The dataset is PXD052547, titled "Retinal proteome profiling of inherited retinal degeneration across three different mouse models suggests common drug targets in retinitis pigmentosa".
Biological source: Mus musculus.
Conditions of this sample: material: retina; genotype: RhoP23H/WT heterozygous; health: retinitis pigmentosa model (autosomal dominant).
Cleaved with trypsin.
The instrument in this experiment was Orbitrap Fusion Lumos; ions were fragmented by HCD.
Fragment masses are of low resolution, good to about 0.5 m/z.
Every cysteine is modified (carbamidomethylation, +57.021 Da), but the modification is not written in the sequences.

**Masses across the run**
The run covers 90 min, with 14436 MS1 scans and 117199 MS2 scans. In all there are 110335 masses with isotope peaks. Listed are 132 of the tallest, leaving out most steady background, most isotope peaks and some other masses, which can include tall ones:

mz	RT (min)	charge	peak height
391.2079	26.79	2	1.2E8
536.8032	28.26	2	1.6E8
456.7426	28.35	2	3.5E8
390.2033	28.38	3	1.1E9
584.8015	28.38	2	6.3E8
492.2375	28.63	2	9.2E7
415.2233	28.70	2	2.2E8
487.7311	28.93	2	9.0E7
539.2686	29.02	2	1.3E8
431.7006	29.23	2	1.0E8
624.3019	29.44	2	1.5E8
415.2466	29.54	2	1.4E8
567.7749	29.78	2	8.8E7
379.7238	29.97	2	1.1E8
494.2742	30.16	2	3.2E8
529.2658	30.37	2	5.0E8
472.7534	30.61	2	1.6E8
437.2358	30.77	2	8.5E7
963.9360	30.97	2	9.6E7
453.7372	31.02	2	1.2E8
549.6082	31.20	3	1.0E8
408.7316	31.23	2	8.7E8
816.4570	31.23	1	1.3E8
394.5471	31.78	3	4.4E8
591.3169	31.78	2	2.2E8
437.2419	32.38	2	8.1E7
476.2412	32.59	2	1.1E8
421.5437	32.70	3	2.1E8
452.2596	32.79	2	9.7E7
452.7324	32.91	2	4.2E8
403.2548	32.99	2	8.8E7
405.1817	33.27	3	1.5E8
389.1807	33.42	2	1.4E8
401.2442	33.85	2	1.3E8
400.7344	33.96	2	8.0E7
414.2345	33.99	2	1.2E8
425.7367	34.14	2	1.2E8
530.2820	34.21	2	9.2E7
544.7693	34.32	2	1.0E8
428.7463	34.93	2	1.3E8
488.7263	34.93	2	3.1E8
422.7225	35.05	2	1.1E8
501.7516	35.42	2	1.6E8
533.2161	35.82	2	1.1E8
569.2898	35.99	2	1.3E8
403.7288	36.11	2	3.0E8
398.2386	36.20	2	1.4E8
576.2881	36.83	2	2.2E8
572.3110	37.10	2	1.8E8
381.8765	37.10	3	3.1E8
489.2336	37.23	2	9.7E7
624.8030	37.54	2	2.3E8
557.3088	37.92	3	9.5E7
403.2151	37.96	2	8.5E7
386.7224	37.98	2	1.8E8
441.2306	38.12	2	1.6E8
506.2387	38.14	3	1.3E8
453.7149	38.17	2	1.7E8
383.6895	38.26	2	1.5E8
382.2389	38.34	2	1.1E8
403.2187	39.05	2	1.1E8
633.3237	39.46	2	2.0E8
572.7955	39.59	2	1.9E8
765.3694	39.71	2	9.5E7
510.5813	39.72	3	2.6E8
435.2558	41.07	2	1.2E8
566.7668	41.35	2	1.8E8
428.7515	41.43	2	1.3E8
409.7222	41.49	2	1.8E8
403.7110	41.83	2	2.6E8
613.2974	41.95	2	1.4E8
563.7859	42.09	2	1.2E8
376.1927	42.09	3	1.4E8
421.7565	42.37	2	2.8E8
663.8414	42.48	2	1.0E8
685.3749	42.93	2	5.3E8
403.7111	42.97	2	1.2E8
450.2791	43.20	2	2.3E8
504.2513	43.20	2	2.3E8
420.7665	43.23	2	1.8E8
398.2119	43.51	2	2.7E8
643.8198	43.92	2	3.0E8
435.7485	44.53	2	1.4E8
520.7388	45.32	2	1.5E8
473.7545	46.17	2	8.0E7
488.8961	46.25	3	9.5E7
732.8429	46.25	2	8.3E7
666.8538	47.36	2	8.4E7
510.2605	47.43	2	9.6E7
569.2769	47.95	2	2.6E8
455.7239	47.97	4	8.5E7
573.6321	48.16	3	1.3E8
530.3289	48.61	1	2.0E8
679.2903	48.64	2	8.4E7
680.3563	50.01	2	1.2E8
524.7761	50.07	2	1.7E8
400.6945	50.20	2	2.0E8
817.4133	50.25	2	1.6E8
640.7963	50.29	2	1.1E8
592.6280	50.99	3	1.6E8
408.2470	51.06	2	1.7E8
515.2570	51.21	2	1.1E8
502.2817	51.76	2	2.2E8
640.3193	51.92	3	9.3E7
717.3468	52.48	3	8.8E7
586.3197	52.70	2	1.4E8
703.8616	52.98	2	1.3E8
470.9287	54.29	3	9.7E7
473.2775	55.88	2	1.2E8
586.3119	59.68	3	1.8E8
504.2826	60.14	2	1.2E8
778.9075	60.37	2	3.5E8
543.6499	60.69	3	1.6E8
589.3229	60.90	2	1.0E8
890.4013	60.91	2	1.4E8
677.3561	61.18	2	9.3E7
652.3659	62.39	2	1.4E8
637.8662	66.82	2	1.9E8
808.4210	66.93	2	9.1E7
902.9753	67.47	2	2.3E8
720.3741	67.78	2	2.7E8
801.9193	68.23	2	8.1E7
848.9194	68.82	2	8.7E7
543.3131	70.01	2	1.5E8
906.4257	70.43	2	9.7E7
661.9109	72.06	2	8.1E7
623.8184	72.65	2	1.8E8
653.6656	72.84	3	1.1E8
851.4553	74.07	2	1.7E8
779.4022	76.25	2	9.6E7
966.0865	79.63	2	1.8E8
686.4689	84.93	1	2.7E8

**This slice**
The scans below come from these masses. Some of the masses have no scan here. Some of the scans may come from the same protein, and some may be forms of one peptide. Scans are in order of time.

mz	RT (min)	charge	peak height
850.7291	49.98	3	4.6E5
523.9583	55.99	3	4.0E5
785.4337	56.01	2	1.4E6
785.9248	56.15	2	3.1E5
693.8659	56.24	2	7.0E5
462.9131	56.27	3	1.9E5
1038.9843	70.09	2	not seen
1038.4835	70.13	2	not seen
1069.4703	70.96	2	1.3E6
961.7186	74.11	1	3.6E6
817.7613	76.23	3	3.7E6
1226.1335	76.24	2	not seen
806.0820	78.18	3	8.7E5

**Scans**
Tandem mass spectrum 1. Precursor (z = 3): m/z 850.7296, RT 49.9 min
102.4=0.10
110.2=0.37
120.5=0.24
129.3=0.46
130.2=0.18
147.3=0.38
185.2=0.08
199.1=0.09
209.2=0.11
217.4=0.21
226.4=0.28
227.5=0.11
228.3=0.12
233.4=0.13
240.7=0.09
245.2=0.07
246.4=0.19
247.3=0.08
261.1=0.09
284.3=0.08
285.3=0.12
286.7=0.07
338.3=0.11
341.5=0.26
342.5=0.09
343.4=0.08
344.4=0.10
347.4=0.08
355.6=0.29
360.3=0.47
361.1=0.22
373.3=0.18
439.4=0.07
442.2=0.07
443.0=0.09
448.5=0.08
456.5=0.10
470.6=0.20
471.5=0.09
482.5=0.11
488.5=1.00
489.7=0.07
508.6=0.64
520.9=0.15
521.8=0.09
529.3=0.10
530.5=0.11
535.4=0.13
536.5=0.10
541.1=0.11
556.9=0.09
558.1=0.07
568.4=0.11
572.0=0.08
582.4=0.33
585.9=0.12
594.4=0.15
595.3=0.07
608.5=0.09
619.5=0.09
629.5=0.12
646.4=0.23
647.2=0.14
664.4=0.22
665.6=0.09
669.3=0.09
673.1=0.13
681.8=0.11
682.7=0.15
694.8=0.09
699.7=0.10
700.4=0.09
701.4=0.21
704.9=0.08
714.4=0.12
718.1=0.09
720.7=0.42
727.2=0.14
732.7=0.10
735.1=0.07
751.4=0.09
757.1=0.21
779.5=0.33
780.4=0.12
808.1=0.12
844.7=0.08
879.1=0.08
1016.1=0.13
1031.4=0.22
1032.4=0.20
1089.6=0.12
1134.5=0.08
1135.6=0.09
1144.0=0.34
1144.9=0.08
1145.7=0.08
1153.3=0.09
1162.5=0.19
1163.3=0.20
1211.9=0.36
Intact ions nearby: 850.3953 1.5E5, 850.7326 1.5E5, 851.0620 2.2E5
Peak labels: y1 +K (147.3), y2 +V (246.4), y3 +T (347.4), y4 +T (448.5), y5 +S (535.4), y6 +E (664.4), y7 +D (779.5), y9²⁺ +HV (508.6), b2 +KP (226.4), b3 +F (373.3), b4 +D (488.5), b6 +PE (714.4), b10²⁺ (594.4), b12²⁺ +AE (694.8), y1-H2O (129.3), y2-H2O (228.3), y10-NH3 (1145.7), precursor-H2O³⁺ (844.7), immonium H (110.2), y7 isotope (780.4)
Plausible peptides:
1. KPFDPENTEEAEFHVDESTTVK with an M+1 precursor - 80%
Source protein: Alpha-1-antitrypsin 1-1 (Serpina1a, P07758) (or a close relative), if the peptide is right

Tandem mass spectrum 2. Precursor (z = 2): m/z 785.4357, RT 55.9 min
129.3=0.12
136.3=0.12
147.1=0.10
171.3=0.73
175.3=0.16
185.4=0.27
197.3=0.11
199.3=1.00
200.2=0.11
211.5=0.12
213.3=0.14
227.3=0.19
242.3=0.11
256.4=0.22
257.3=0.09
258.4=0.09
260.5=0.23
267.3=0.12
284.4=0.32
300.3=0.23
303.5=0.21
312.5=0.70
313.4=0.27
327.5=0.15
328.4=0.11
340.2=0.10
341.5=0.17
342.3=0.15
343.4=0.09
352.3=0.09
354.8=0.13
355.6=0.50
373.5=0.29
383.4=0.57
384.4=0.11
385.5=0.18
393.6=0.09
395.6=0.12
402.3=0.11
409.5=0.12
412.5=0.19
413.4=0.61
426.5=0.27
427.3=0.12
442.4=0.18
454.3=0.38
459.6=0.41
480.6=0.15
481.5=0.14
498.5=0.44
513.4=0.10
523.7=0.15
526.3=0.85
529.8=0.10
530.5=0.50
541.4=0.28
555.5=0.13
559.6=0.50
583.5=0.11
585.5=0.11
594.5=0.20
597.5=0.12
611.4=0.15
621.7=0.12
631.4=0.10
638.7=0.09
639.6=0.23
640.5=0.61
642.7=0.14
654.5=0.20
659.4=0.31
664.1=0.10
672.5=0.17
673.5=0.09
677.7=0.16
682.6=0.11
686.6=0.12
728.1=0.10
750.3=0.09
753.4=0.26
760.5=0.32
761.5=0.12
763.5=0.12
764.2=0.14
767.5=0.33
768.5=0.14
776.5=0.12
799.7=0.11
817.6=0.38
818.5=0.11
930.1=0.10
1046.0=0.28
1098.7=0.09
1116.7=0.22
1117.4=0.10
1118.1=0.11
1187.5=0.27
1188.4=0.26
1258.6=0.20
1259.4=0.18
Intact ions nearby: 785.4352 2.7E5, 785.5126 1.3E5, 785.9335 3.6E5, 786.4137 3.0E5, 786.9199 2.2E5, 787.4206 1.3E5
Peak labels: y1 +R (175.3), y2 +Q (303.5), y3 +V (402.3), y4 +G (459.6), y5 +A (530.5), y6 +E (659.4), y7 +T (760.5), y8 +G (817.6), y8²⁺ (409.5), y11 +ADL (1116.7), y12²⁺ +A (594.5), y14²⁺ +LA (686.6), b2 +VV (199.3), b3 +L (312.5), b4 +A (383.4), b5 +A (454.3), b7 +AD (640.5), b8 +L (753.4), y4-NH3 (442.4), a2 (171.3), a3 (284.4), a5 (426.5), precursor-H2O²⁺ (776.5), y7 isotope (761.5), y8 isotope (818.5)
Plausible peptides:
1. VVLAAADLGTEAGVQR - 99%
Source protein: Sepiapterin reductase (Spr, Q64105)

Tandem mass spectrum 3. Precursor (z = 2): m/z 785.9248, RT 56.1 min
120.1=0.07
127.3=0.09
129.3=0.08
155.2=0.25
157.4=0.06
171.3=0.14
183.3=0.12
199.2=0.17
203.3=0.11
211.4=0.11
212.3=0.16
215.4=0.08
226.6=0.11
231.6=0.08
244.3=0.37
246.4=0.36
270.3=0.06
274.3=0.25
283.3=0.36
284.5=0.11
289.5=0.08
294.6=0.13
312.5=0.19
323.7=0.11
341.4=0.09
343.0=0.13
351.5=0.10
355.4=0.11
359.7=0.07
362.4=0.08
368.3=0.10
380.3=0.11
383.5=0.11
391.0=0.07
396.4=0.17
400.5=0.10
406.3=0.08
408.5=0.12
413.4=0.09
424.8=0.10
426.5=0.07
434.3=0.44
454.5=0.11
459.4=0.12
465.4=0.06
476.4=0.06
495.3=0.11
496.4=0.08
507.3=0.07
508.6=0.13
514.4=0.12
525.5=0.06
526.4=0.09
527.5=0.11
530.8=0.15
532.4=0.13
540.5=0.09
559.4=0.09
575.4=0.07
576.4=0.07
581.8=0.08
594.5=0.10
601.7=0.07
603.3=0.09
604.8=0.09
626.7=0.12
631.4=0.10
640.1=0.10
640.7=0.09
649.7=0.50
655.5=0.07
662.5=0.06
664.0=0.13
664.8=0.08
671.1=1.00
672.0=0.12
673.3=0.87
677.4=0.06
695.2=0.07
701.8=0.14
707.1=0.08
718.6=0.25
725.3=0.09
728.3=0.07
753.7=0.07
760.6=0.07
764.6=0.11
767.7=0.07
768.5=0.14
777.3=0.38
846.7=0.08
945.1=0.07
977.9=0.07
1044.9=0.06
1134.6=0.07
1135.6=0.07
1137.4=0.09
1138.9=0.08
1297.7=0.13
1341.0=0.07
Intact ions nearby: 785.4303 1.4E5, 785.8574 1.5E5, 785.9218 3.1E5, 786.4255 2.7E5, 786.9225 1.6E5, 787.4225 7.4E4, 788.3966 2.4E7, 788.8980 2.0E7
Peak labels: -
Plausible peptides: no peptide assigned

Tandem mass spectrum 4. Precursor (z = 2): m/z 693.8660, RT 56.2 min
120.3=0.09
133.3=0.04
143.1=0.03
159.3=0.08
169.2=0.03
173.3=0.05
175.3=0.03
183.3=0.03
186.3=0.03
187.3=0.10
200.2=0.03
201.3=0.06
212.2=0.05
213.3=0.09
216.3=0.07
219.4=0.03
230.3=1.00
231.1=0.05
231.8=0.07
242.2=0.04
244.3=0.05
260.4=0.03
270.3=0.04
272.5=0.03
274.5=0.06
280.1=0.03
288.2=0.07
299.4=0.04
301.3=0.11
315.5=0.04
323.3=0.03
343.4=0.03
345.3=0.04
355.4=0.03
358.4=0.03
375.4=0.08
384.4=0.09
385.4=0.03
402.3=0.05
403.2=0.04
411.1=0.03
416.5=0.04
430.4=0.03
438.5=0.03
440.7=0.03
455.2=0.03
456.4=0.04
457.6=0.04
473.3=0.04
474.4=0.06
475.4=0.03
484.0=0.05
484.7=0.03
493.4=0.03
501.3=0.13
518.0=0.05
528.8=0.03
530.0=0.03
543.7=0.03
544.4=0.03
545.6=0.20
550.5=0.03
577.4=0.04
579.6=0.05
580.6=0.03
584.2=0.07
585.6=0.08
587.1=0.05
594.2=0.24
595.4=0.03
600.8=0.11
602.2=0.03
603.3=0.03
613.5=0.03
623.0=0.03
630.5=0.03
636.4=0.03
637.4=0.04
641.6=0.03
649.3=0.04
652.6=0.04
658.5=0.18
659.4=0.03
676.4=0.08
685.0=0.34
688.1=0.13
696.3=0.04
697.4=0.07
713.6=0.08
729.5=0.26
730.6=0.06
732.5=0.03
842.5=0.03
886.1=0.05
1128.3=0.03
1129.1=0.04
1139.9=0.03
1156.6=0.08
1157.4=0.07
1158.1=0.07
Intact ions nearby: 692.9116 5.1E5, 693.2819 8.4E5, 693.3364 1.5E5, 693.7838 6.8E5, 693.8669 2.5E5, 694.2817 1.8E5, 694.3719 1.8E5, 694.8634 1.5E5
Peak labels: y1 +R (175.3), y3 +AE (375.4), y4 +V (474.4), b3 +AAS (230.3), b5 +GE (416.5), y3-NH3 (358.4), y4-H2O (456.4), b3-NH3 (213.3), y5 or b6 (545.6), y6 or b7 (658.5), b8 or y7 (729.5), precursor-H2O²⁺ (685.0), y4 isotope (475.4)
Plausible peptides:
1. AASGEELALAVAER - 99%
Source protein: Retinaldehyde-binding protein 1 (Rlbp1, Q9Z275)

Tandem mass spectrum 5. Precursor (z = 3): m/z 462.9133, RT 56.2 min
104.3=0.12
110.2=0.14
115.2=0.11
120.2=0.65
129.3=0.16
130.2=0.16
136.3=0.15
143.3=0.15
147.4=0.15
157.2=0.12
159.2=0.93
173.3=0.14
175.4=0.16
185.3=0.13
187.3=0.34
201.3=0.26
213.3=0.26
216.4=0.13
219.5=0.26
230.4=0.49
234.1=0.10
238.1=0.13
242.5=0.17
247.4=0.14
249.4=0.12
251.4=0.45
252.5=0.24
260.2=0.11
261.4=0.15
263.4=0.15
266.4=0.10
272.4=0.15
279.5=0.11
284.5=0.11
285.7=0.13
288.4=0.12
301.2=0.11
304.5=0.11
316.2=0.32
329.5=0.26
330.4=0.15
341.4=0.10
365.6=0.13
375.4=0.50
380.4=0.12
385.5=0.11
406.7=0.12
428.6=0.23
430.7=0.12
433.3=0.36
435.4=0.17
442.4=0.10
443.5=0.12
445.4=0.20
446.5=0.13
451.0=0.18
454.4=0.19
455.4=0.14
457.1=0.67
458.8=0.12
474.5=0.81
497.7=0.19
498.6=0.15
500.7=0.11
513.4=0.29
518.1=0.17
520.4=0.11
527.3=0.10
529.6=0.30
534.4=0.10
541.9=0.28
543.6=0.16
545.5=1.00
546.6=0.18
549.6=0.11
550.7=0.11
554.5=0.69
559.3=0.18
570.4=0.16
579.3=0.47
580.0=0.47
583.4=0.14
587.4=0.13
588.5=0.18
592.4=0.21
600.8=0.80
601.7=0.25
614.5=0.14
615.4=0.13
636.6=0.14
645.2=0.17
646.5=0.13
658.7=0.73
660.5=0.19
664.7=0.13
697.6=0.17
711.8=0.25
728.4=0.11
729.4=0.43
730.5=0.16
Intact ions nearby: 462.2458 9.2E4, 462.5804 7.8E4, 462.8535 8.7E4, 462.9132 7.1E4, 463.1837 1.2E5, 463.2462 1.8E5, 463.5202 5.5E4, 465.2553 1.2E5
The same neutral mass as scan 4, in a different charge state and at about the same time. Recurring here: scan 4's b3, y1, y3 and y4.
Peak labels: y1 +R (175.4), y2 +E (304.5), y3 +A (375.4), y4 +V (474.5), y11²⁺ (579.3), b2 +AA (143.3), b3 +S (230.4), y7²⁺ or b8²⁺ (365.6), y5 or b6 (545.5), y6 or y13²⁺ (658.7), b8 or y7 (729.4)
Plausible peptides:
1. AASGEELALAVAER - 99%
Source protein: Retinaldehyde-binding protein 1 (Rlbp1, Q9Z275)

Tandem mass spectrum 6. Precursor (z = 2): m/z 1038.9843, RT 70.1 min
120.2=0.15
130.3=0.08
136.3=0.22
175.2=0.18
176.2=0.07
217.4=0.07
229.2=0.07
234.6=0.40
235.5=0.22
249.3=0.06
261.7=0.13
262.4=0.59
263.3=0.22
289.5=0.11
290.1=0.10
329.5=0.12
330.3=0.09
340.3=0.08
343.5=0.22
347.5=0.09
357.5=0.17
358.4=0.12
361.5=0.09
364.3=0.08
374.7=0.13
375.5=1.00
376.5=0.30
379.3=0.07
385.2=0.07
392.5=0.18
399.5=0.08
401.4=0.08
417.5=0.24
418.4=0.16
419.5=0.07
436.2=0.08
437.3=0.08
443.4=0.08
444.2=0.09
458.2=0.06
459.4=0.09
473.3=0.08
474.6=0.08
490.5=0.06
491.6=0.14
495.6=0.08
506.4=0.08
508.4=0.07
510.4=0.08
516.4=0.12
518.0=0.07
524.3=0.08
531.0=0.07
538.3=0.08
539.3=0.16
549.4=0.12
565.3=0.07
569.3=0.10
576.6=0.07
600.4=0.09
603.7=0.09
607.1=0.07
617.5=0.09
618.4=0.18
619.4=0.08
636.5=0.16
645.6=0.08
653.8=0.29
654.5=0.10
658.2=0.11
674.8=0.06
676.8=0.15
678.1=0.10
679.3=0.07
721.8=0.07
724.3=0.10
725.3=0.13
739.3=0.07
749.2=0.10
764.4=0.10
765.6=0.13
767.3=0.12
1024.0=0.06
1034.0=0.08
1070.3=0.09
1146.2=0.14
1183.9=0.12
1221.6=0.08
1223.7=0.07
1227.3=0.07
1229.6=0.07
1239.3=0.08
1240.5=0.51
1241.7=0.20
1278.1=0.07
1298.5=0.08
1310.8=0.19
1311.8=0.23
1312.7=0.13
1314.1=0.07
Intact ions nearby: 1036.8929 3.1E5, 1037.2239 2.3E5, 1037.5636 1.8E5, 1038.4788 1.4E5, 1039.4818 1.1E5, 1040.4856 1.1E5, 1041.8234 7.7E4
Peak labels: y1 +R (175.2), y2 +N(deam) (290.1), y5 +TVQ (618.4), y6 +F (765.6), y10 (1183.9), y11 +G (1240.5), y12 +A (1311.8), b2 +NF (262.4), b3 +L (375.5), b4 +Y (538.3), y5-H2O (600.4), y11-NH3 (1223.7), b3-H2O (357.5), b5-NH3 (636.5), a2 (234.6), a3 (347.5), a4 (510.4), immonium F (120.2), immonium Y (136.3), b3 isotope (376.5), y5 isotope (619.4)
Plausible peptides:
1. NFLYDIAGCSGNFTVQN(deam)R - 40%
2. NFLYDIAGCSGN(deam)FTVQNR - 20%
3. NFLYDIAGCSGNFTVQNR with an M+1 precursor - 20%
4. NFLYDIAGCSGNFTVQ(deam)NR - 5%
Source protein: GMP synthase [glutamine-hydrolyzing] (Gmps, Q3THK7)

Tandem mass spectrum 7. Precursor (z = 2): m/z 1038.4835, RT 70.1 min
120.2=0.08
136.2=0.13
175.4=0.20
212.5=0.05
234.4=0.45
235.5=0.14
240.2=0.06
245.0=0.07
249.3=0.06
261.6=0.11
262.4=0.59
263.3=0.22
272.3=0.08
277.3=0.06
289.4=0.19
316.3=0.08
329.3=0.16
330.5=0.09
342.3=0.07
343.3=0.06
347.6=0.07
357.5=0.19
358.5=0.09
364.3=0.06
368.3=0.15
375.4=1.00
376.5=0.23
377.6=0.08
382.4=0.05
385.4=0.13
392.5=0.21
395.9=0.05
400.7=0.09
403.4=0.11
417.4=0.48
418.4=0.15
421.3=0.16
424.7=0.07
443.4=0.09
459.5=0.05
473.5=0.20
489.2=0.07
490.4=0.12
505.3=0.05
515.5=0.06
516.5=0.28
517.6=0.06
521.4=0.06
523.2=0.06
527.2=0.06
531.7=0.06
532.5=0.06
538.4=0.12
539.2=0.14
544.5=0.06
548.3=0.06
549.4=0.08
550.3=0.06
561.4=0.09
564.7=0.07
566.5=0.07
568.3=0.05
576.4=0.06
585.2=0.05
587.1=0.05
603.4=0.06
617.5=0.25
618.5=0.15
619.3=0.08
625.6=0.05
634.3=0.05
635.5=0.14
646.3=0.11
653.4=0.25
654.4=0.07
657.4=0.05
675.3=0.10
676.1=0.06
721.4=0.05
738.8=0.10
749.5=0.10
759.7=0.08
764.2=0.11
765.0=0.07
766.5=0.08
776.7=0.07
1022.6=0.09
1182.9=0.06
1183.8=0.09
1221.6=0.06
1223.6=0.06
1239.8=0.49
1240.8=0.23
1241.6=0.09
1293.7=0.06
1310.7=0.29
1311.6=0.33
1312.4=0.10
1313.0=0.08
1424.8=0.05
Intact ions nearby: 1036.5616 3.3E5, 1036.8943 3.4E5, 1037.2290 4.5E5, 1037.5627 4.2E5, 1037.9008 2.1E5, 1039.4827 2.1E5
Peak labels: y1 +R (175.4), y2 +N (289.4), y3 +Q (417.4), y4 +V (516.5), y5 +T (617.5), y9 (1022.6), y10 +C (1182.9), y11 +G (1239.8), y12 +A (1310.7), b2 +NF (262.4), b3 +L (375.4), b4 +Y (538.4), b5 +D (653.4), b6 +I (766.5), y2-NH3 (272.3), y12-NH3 (1293.7), b3-H2O (357.5), b4-NH3 (521.4), b5-H2O (635.5), b6-NH3 (749.5), a2 (234.4), a5 (625.6), immonium F (120.2), immonium Y (136.2), b3 isotope (376.5), y3 isotope (418.4), y4 isotope (517.6), b5 isotope (654.4), y11 isotope (1240.8)
Plausible peptides:
1. NFLYDIAGCSGNFTVQNR - 99%
Source protein: GMP synthase [glutamine-hydrolyzing] (Gmps, Q3THK7)

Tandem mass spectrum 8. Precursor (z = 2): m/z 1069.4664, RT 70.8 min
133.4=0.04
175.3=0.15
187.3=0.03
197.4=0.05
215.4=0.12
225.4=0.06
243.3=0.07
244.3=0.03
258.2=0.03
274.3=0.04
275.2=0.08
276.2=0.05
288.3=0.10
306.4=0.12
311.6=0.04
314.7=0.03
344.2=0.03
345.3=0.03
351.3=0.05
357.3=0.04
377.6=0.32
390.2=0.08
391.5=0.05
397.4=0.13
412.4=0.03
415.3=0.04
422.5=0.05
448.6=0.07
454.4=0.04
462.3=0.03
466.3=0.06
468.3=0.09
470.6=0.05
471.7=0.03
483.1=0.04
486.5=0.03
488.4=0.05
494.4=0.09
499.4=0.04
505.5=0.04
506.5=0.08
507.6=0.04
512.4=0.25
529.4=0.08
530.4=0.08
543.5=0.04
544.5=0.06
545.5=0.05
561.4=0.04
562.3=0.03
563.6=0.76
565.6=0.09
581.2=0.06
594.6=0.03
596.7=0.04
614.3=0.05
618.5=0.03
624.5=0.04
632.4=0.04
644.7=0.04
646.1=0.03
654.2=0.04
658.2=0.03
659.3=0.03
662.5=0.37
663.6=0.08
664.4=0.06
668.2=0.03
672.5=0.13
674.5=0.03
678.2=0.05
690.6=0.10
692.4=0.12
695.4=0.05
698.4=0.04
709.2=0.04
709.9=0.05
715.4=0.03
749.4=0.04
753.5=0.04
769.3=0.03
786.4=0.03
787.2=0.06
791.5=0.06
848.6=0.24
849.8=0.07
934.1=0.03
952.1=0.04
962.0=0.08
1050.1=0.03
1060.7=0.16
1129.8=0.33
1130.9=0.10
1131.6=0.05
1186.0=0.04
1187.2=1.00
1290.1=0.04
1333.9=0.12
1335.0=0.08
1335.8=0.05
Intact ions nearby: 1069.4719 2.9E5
Peak labels: y1 +R (175.3), y2 +M (306.4), y3 +A (377.6), y4 +E (506.5), y5 +G (563.6), y6 +V (662.5), y8 +GE (848.6), y11 +PAL (1129.8), y11²⁺ (565.6), y13 +FG (1333.9), b2 +EL (243.3), b5 +GDD (530.4), b6 +C (690.6), y2-H2O (288.3), y4-H2O (488.4), b2-H2O (225.4), b4-H2O (397.4), b5-H2O (512.4), b6-H2O (672.5), a2 (215.4), precursor-H2O²⁺ (1060.7), y6 isotope (663.6), y11 isotope (1130.9), y13 isotope (1335.0)
Plausible peptides:
1. ELGDDCN(deam)FGPALGEVGEAMR - 55%
2. ELGDDCNFGPALGEVGEAMR with an M+1 precursor - 25%
Source protein: Endophilin-A1 (Sh3gl2, Q62420), if the peptide is right

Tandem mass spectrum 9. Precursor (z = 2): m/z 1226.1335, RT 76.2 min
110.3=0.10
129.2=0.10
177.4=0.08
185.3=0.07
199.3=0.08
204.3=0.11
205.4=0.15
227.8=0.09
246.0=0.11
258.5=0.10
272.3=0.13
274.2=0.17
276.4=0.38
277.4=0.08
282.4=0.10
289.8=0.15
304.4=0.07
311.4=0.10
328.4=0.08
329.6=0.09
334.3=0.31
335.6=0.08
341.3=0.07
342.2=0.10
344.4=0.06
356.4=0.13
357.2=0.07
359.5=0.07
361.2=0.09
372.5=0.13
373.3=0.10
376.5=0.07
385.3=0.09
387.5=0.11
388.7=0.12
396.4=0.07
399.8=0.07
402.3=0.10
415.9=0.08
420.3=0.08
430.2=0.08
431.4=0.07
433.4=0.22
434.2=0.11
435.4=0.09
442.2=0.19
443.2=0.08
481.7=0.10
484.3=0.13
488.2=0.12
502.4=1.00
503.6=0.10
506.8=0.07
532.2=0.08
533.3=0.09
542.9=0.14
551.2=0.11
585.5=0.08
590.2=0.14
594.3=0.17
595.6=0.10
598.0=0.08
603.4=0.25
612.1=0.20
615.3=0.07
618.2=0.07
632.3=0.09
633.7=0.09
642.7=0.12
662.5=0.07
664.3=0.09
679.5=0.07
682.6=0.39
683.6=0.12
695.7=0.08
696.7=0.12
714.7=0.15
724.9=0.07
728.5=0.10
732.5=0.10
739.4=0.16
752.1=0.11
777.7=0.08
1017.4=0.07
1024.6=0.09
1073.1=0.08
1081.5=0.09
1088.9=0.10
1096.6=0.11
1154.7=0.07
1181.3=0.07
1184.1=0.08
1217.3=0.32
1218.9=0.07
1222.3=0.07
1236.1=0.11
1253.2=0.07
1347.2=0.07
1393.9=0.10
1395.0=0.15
Peak labels: y2 +EK (276.4), y4 +PE (502.4), y5 +T (603.4), b2 +IC (274.2), b3 +K (402.3), b11²⁺ (682.6), y1-H2O (129.2), y4-H2O (484.3), y5-H2O (585.5), b3-NH3 (385.3), b5-NH3 (595.6), b10-NH3 (1218.9), y6 or b6-NH3 (732.5), immonium H (110.3), y4 isotope (503.6)
Plausible peptides:
1. ICKPLHELIMQLLEETPEEK with an M+1 precursor - 45%
2. ICKPLHELIMQ(deam)LLEETPEEK - 45%
Source protein: Platelet-activating factor acetylhydrolase IB subunit alpha2 (Pafah1b2, Q61206)

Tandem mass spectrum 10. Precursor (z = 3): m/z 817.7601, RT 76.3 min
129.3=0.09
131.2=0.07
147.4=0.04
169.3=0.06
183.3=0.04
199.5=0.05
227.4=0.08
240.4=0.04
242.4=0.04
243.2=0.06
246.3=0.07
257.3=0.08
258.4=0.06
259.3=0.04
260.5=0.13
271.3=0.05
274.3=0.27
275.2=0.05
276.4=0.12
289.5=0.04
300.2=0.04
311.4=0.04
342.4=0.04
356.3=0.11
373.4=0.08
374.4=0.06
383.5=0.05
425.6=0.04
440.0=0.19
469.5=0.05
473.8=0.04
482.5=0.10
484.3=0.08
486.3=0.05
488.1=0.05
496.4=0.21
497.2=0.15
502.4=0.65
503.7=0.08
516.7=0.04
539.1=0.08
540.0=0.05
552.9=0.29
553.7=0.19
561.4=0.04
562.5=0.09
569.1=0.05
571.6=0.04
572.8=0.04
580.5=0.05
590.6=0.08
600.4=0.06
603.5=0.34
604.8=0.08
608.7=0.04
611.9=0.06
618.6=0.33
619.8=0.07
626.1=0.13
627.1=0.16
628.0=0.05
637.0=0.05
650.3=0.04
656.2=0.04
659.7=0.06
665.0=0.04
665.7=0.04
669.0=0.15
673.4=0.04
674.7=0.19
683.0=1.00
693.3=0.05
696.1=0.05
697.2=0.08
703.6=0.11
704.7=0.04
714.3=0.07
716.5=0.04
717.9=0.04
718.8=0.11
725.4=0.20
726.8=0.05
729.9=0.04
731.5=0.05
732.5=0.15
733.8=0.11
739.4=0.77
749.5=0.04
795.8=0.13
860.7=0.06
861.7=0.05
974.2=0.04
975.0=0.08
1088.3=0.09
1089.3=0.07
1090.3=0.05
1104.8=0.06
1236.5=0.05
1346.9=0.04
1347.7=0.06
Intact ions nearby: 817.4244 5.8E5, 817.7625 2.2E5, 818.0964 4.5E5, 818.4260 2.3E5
Peak labels: y1 +K (147.4), y2 +E (276.4), y4 +PE (502.4), y5 +T (603.5), y11 (1347.7), y11²⁺ (674.7), b2 +IC (274.3), b6 (749.5), b7²⁺ +E (440.0), b8²⁺ +L (496.4), b9 +I (1104.8), b9²⁺ (552.9), b10²⁺ +M (618.6), b11²⁺ +Q(deam) (683.0), b12²⁺ +L (739.4), y1-H2O (129.3), b11-H2O (1346.9), a2 (246.3), y6 or b6-NH3 (732.5)
Plausible peptides:
1. ICKPLHELIMQ(deam)LLEETPEEK - 90%
Source protein: Platelet-activating factor acetylhydrolase IB subunit alpha2 (Pafah1b2, Q61206)

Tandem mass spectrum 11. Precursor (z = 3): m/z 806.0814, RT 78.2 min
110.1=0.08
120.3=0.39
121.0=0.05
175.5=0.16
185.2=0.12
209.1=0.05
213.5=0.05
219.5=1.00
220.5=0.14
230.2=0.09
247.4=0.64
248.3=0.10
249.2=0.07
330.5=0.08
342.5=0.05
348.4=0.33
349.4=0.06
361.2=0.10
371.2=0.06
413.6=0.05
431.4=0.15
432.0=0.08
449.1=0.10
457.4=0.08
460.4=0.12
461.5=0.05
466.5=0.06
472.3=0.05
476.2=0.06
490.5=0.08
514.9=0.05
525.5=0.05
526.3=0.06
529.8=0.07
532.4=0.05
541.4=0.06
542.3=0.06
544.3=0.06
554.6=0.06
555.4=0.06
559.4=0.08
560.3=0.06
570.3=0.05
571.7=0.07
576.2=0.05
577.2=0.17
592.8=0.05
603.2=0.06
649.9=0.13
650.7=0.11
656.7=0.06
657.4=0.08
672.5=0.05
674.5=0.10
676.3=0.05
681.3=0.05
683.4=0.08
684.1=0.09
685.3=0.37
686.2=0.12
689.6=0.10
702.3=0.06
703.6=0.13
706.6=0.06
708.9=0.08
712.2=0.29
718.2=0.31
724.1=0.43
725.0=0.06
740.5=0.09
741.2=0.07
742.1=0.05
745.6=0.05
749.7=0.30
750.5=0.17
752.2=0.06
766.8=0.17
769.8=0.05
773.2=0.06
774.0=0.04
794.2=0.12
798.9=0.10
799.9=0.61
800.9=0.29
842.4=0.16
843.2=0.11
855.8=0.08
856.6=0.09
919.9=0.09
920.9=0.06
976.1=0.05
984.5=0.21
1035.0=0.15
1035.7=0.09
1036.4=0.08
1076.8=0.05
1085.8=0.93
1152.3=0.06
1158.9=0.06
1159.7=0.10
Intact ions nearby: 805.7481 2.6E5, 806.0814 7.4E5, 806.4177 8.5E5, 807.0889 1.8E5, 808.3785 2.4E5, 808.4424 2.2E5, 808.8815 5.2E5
Peak labels: y3 +ADR (361.2), y4 +E (490.5), y6 +AL (674.5), y7 +A (745.6), y8 +P (842.4), y12²⁺ (649.9), y13²⁺ +A (685.3), y14²⁺ +Q (749.7), y15²⁺ +V (798.9), y16²⁺ +L (855.8), y19²⁺ +TQE (1035.0), y20³⁺ +T (724.1), y21²⁺ +F (1158.9), b2 +VF (247.4), b3 +T (348.4), b6 +TQE (706.6), b13²⁺ (752.2), y4-H2O (472.3), y6-NH3 (657.4), y14-H2O²⁺ (740.5), b4-H2O (431.4), a2 (219.5), b5-H2O or b10²⁺ (559.4), precursor-H2O³⁺ (799.9), immonium H (110.1), immonium F (120.3), y8 isotope (843.2)
Plausible peptides:
1. VFTTQELVQAFTHAPAALEADR with an M+1 precursor - 55%
2. VFTTQELVQ(deam)AFTHAPAALEADR - 20%
3. VFTTQ(deam)ELVQAFTHAPAALEADR - 10%
Source protein: Activator of 90 kDa heat shock protein ATPase homolog 1 (Ahsa1, Q8BK64)

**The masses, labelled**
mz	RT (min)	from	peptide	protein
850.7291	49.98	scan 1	KPFDPENTEEAEFHVDESTTVK with an M+1 precursor (uncertain)	Serpina1a (or a close relative), if the peptide is right
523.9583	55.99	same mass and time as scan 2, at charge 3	VVLAAADLGTEAGVQR	Spr
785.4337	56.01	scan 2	VVLAAADLGTEAGVQR	Spr
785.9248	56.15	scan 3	no label	-
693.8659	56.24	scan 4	AASGEELALAVAER	Rlbp1
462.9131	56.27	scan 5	AASGEELALAVAER	Rlbp1
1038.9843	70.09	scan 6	NFLYDIAGCSGNFTVQN(deam)R (modification uncertain)	Gmps
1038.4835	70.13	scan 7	NFLYDIAGCSGNFTVQNR	Gmps
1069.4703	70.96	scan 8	ELGDDCN(deam)FGPALGEVGEAMR (uncertain)	Sh3gl2, if the peptide is right
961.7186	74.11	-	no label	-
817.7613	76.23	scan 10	ICKPLHELIMQ(deam)LLEETPEEK	Pafah1b2
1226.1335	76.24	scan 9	ICKPLHELIMQLLEETPEEK with an M+1 precursor (uncertain)	Pafah1b2
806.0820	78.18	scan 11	VFTTQELVQAFTHAPAALEADR with an M+1 precursor (modification uncertain)	Ahsa1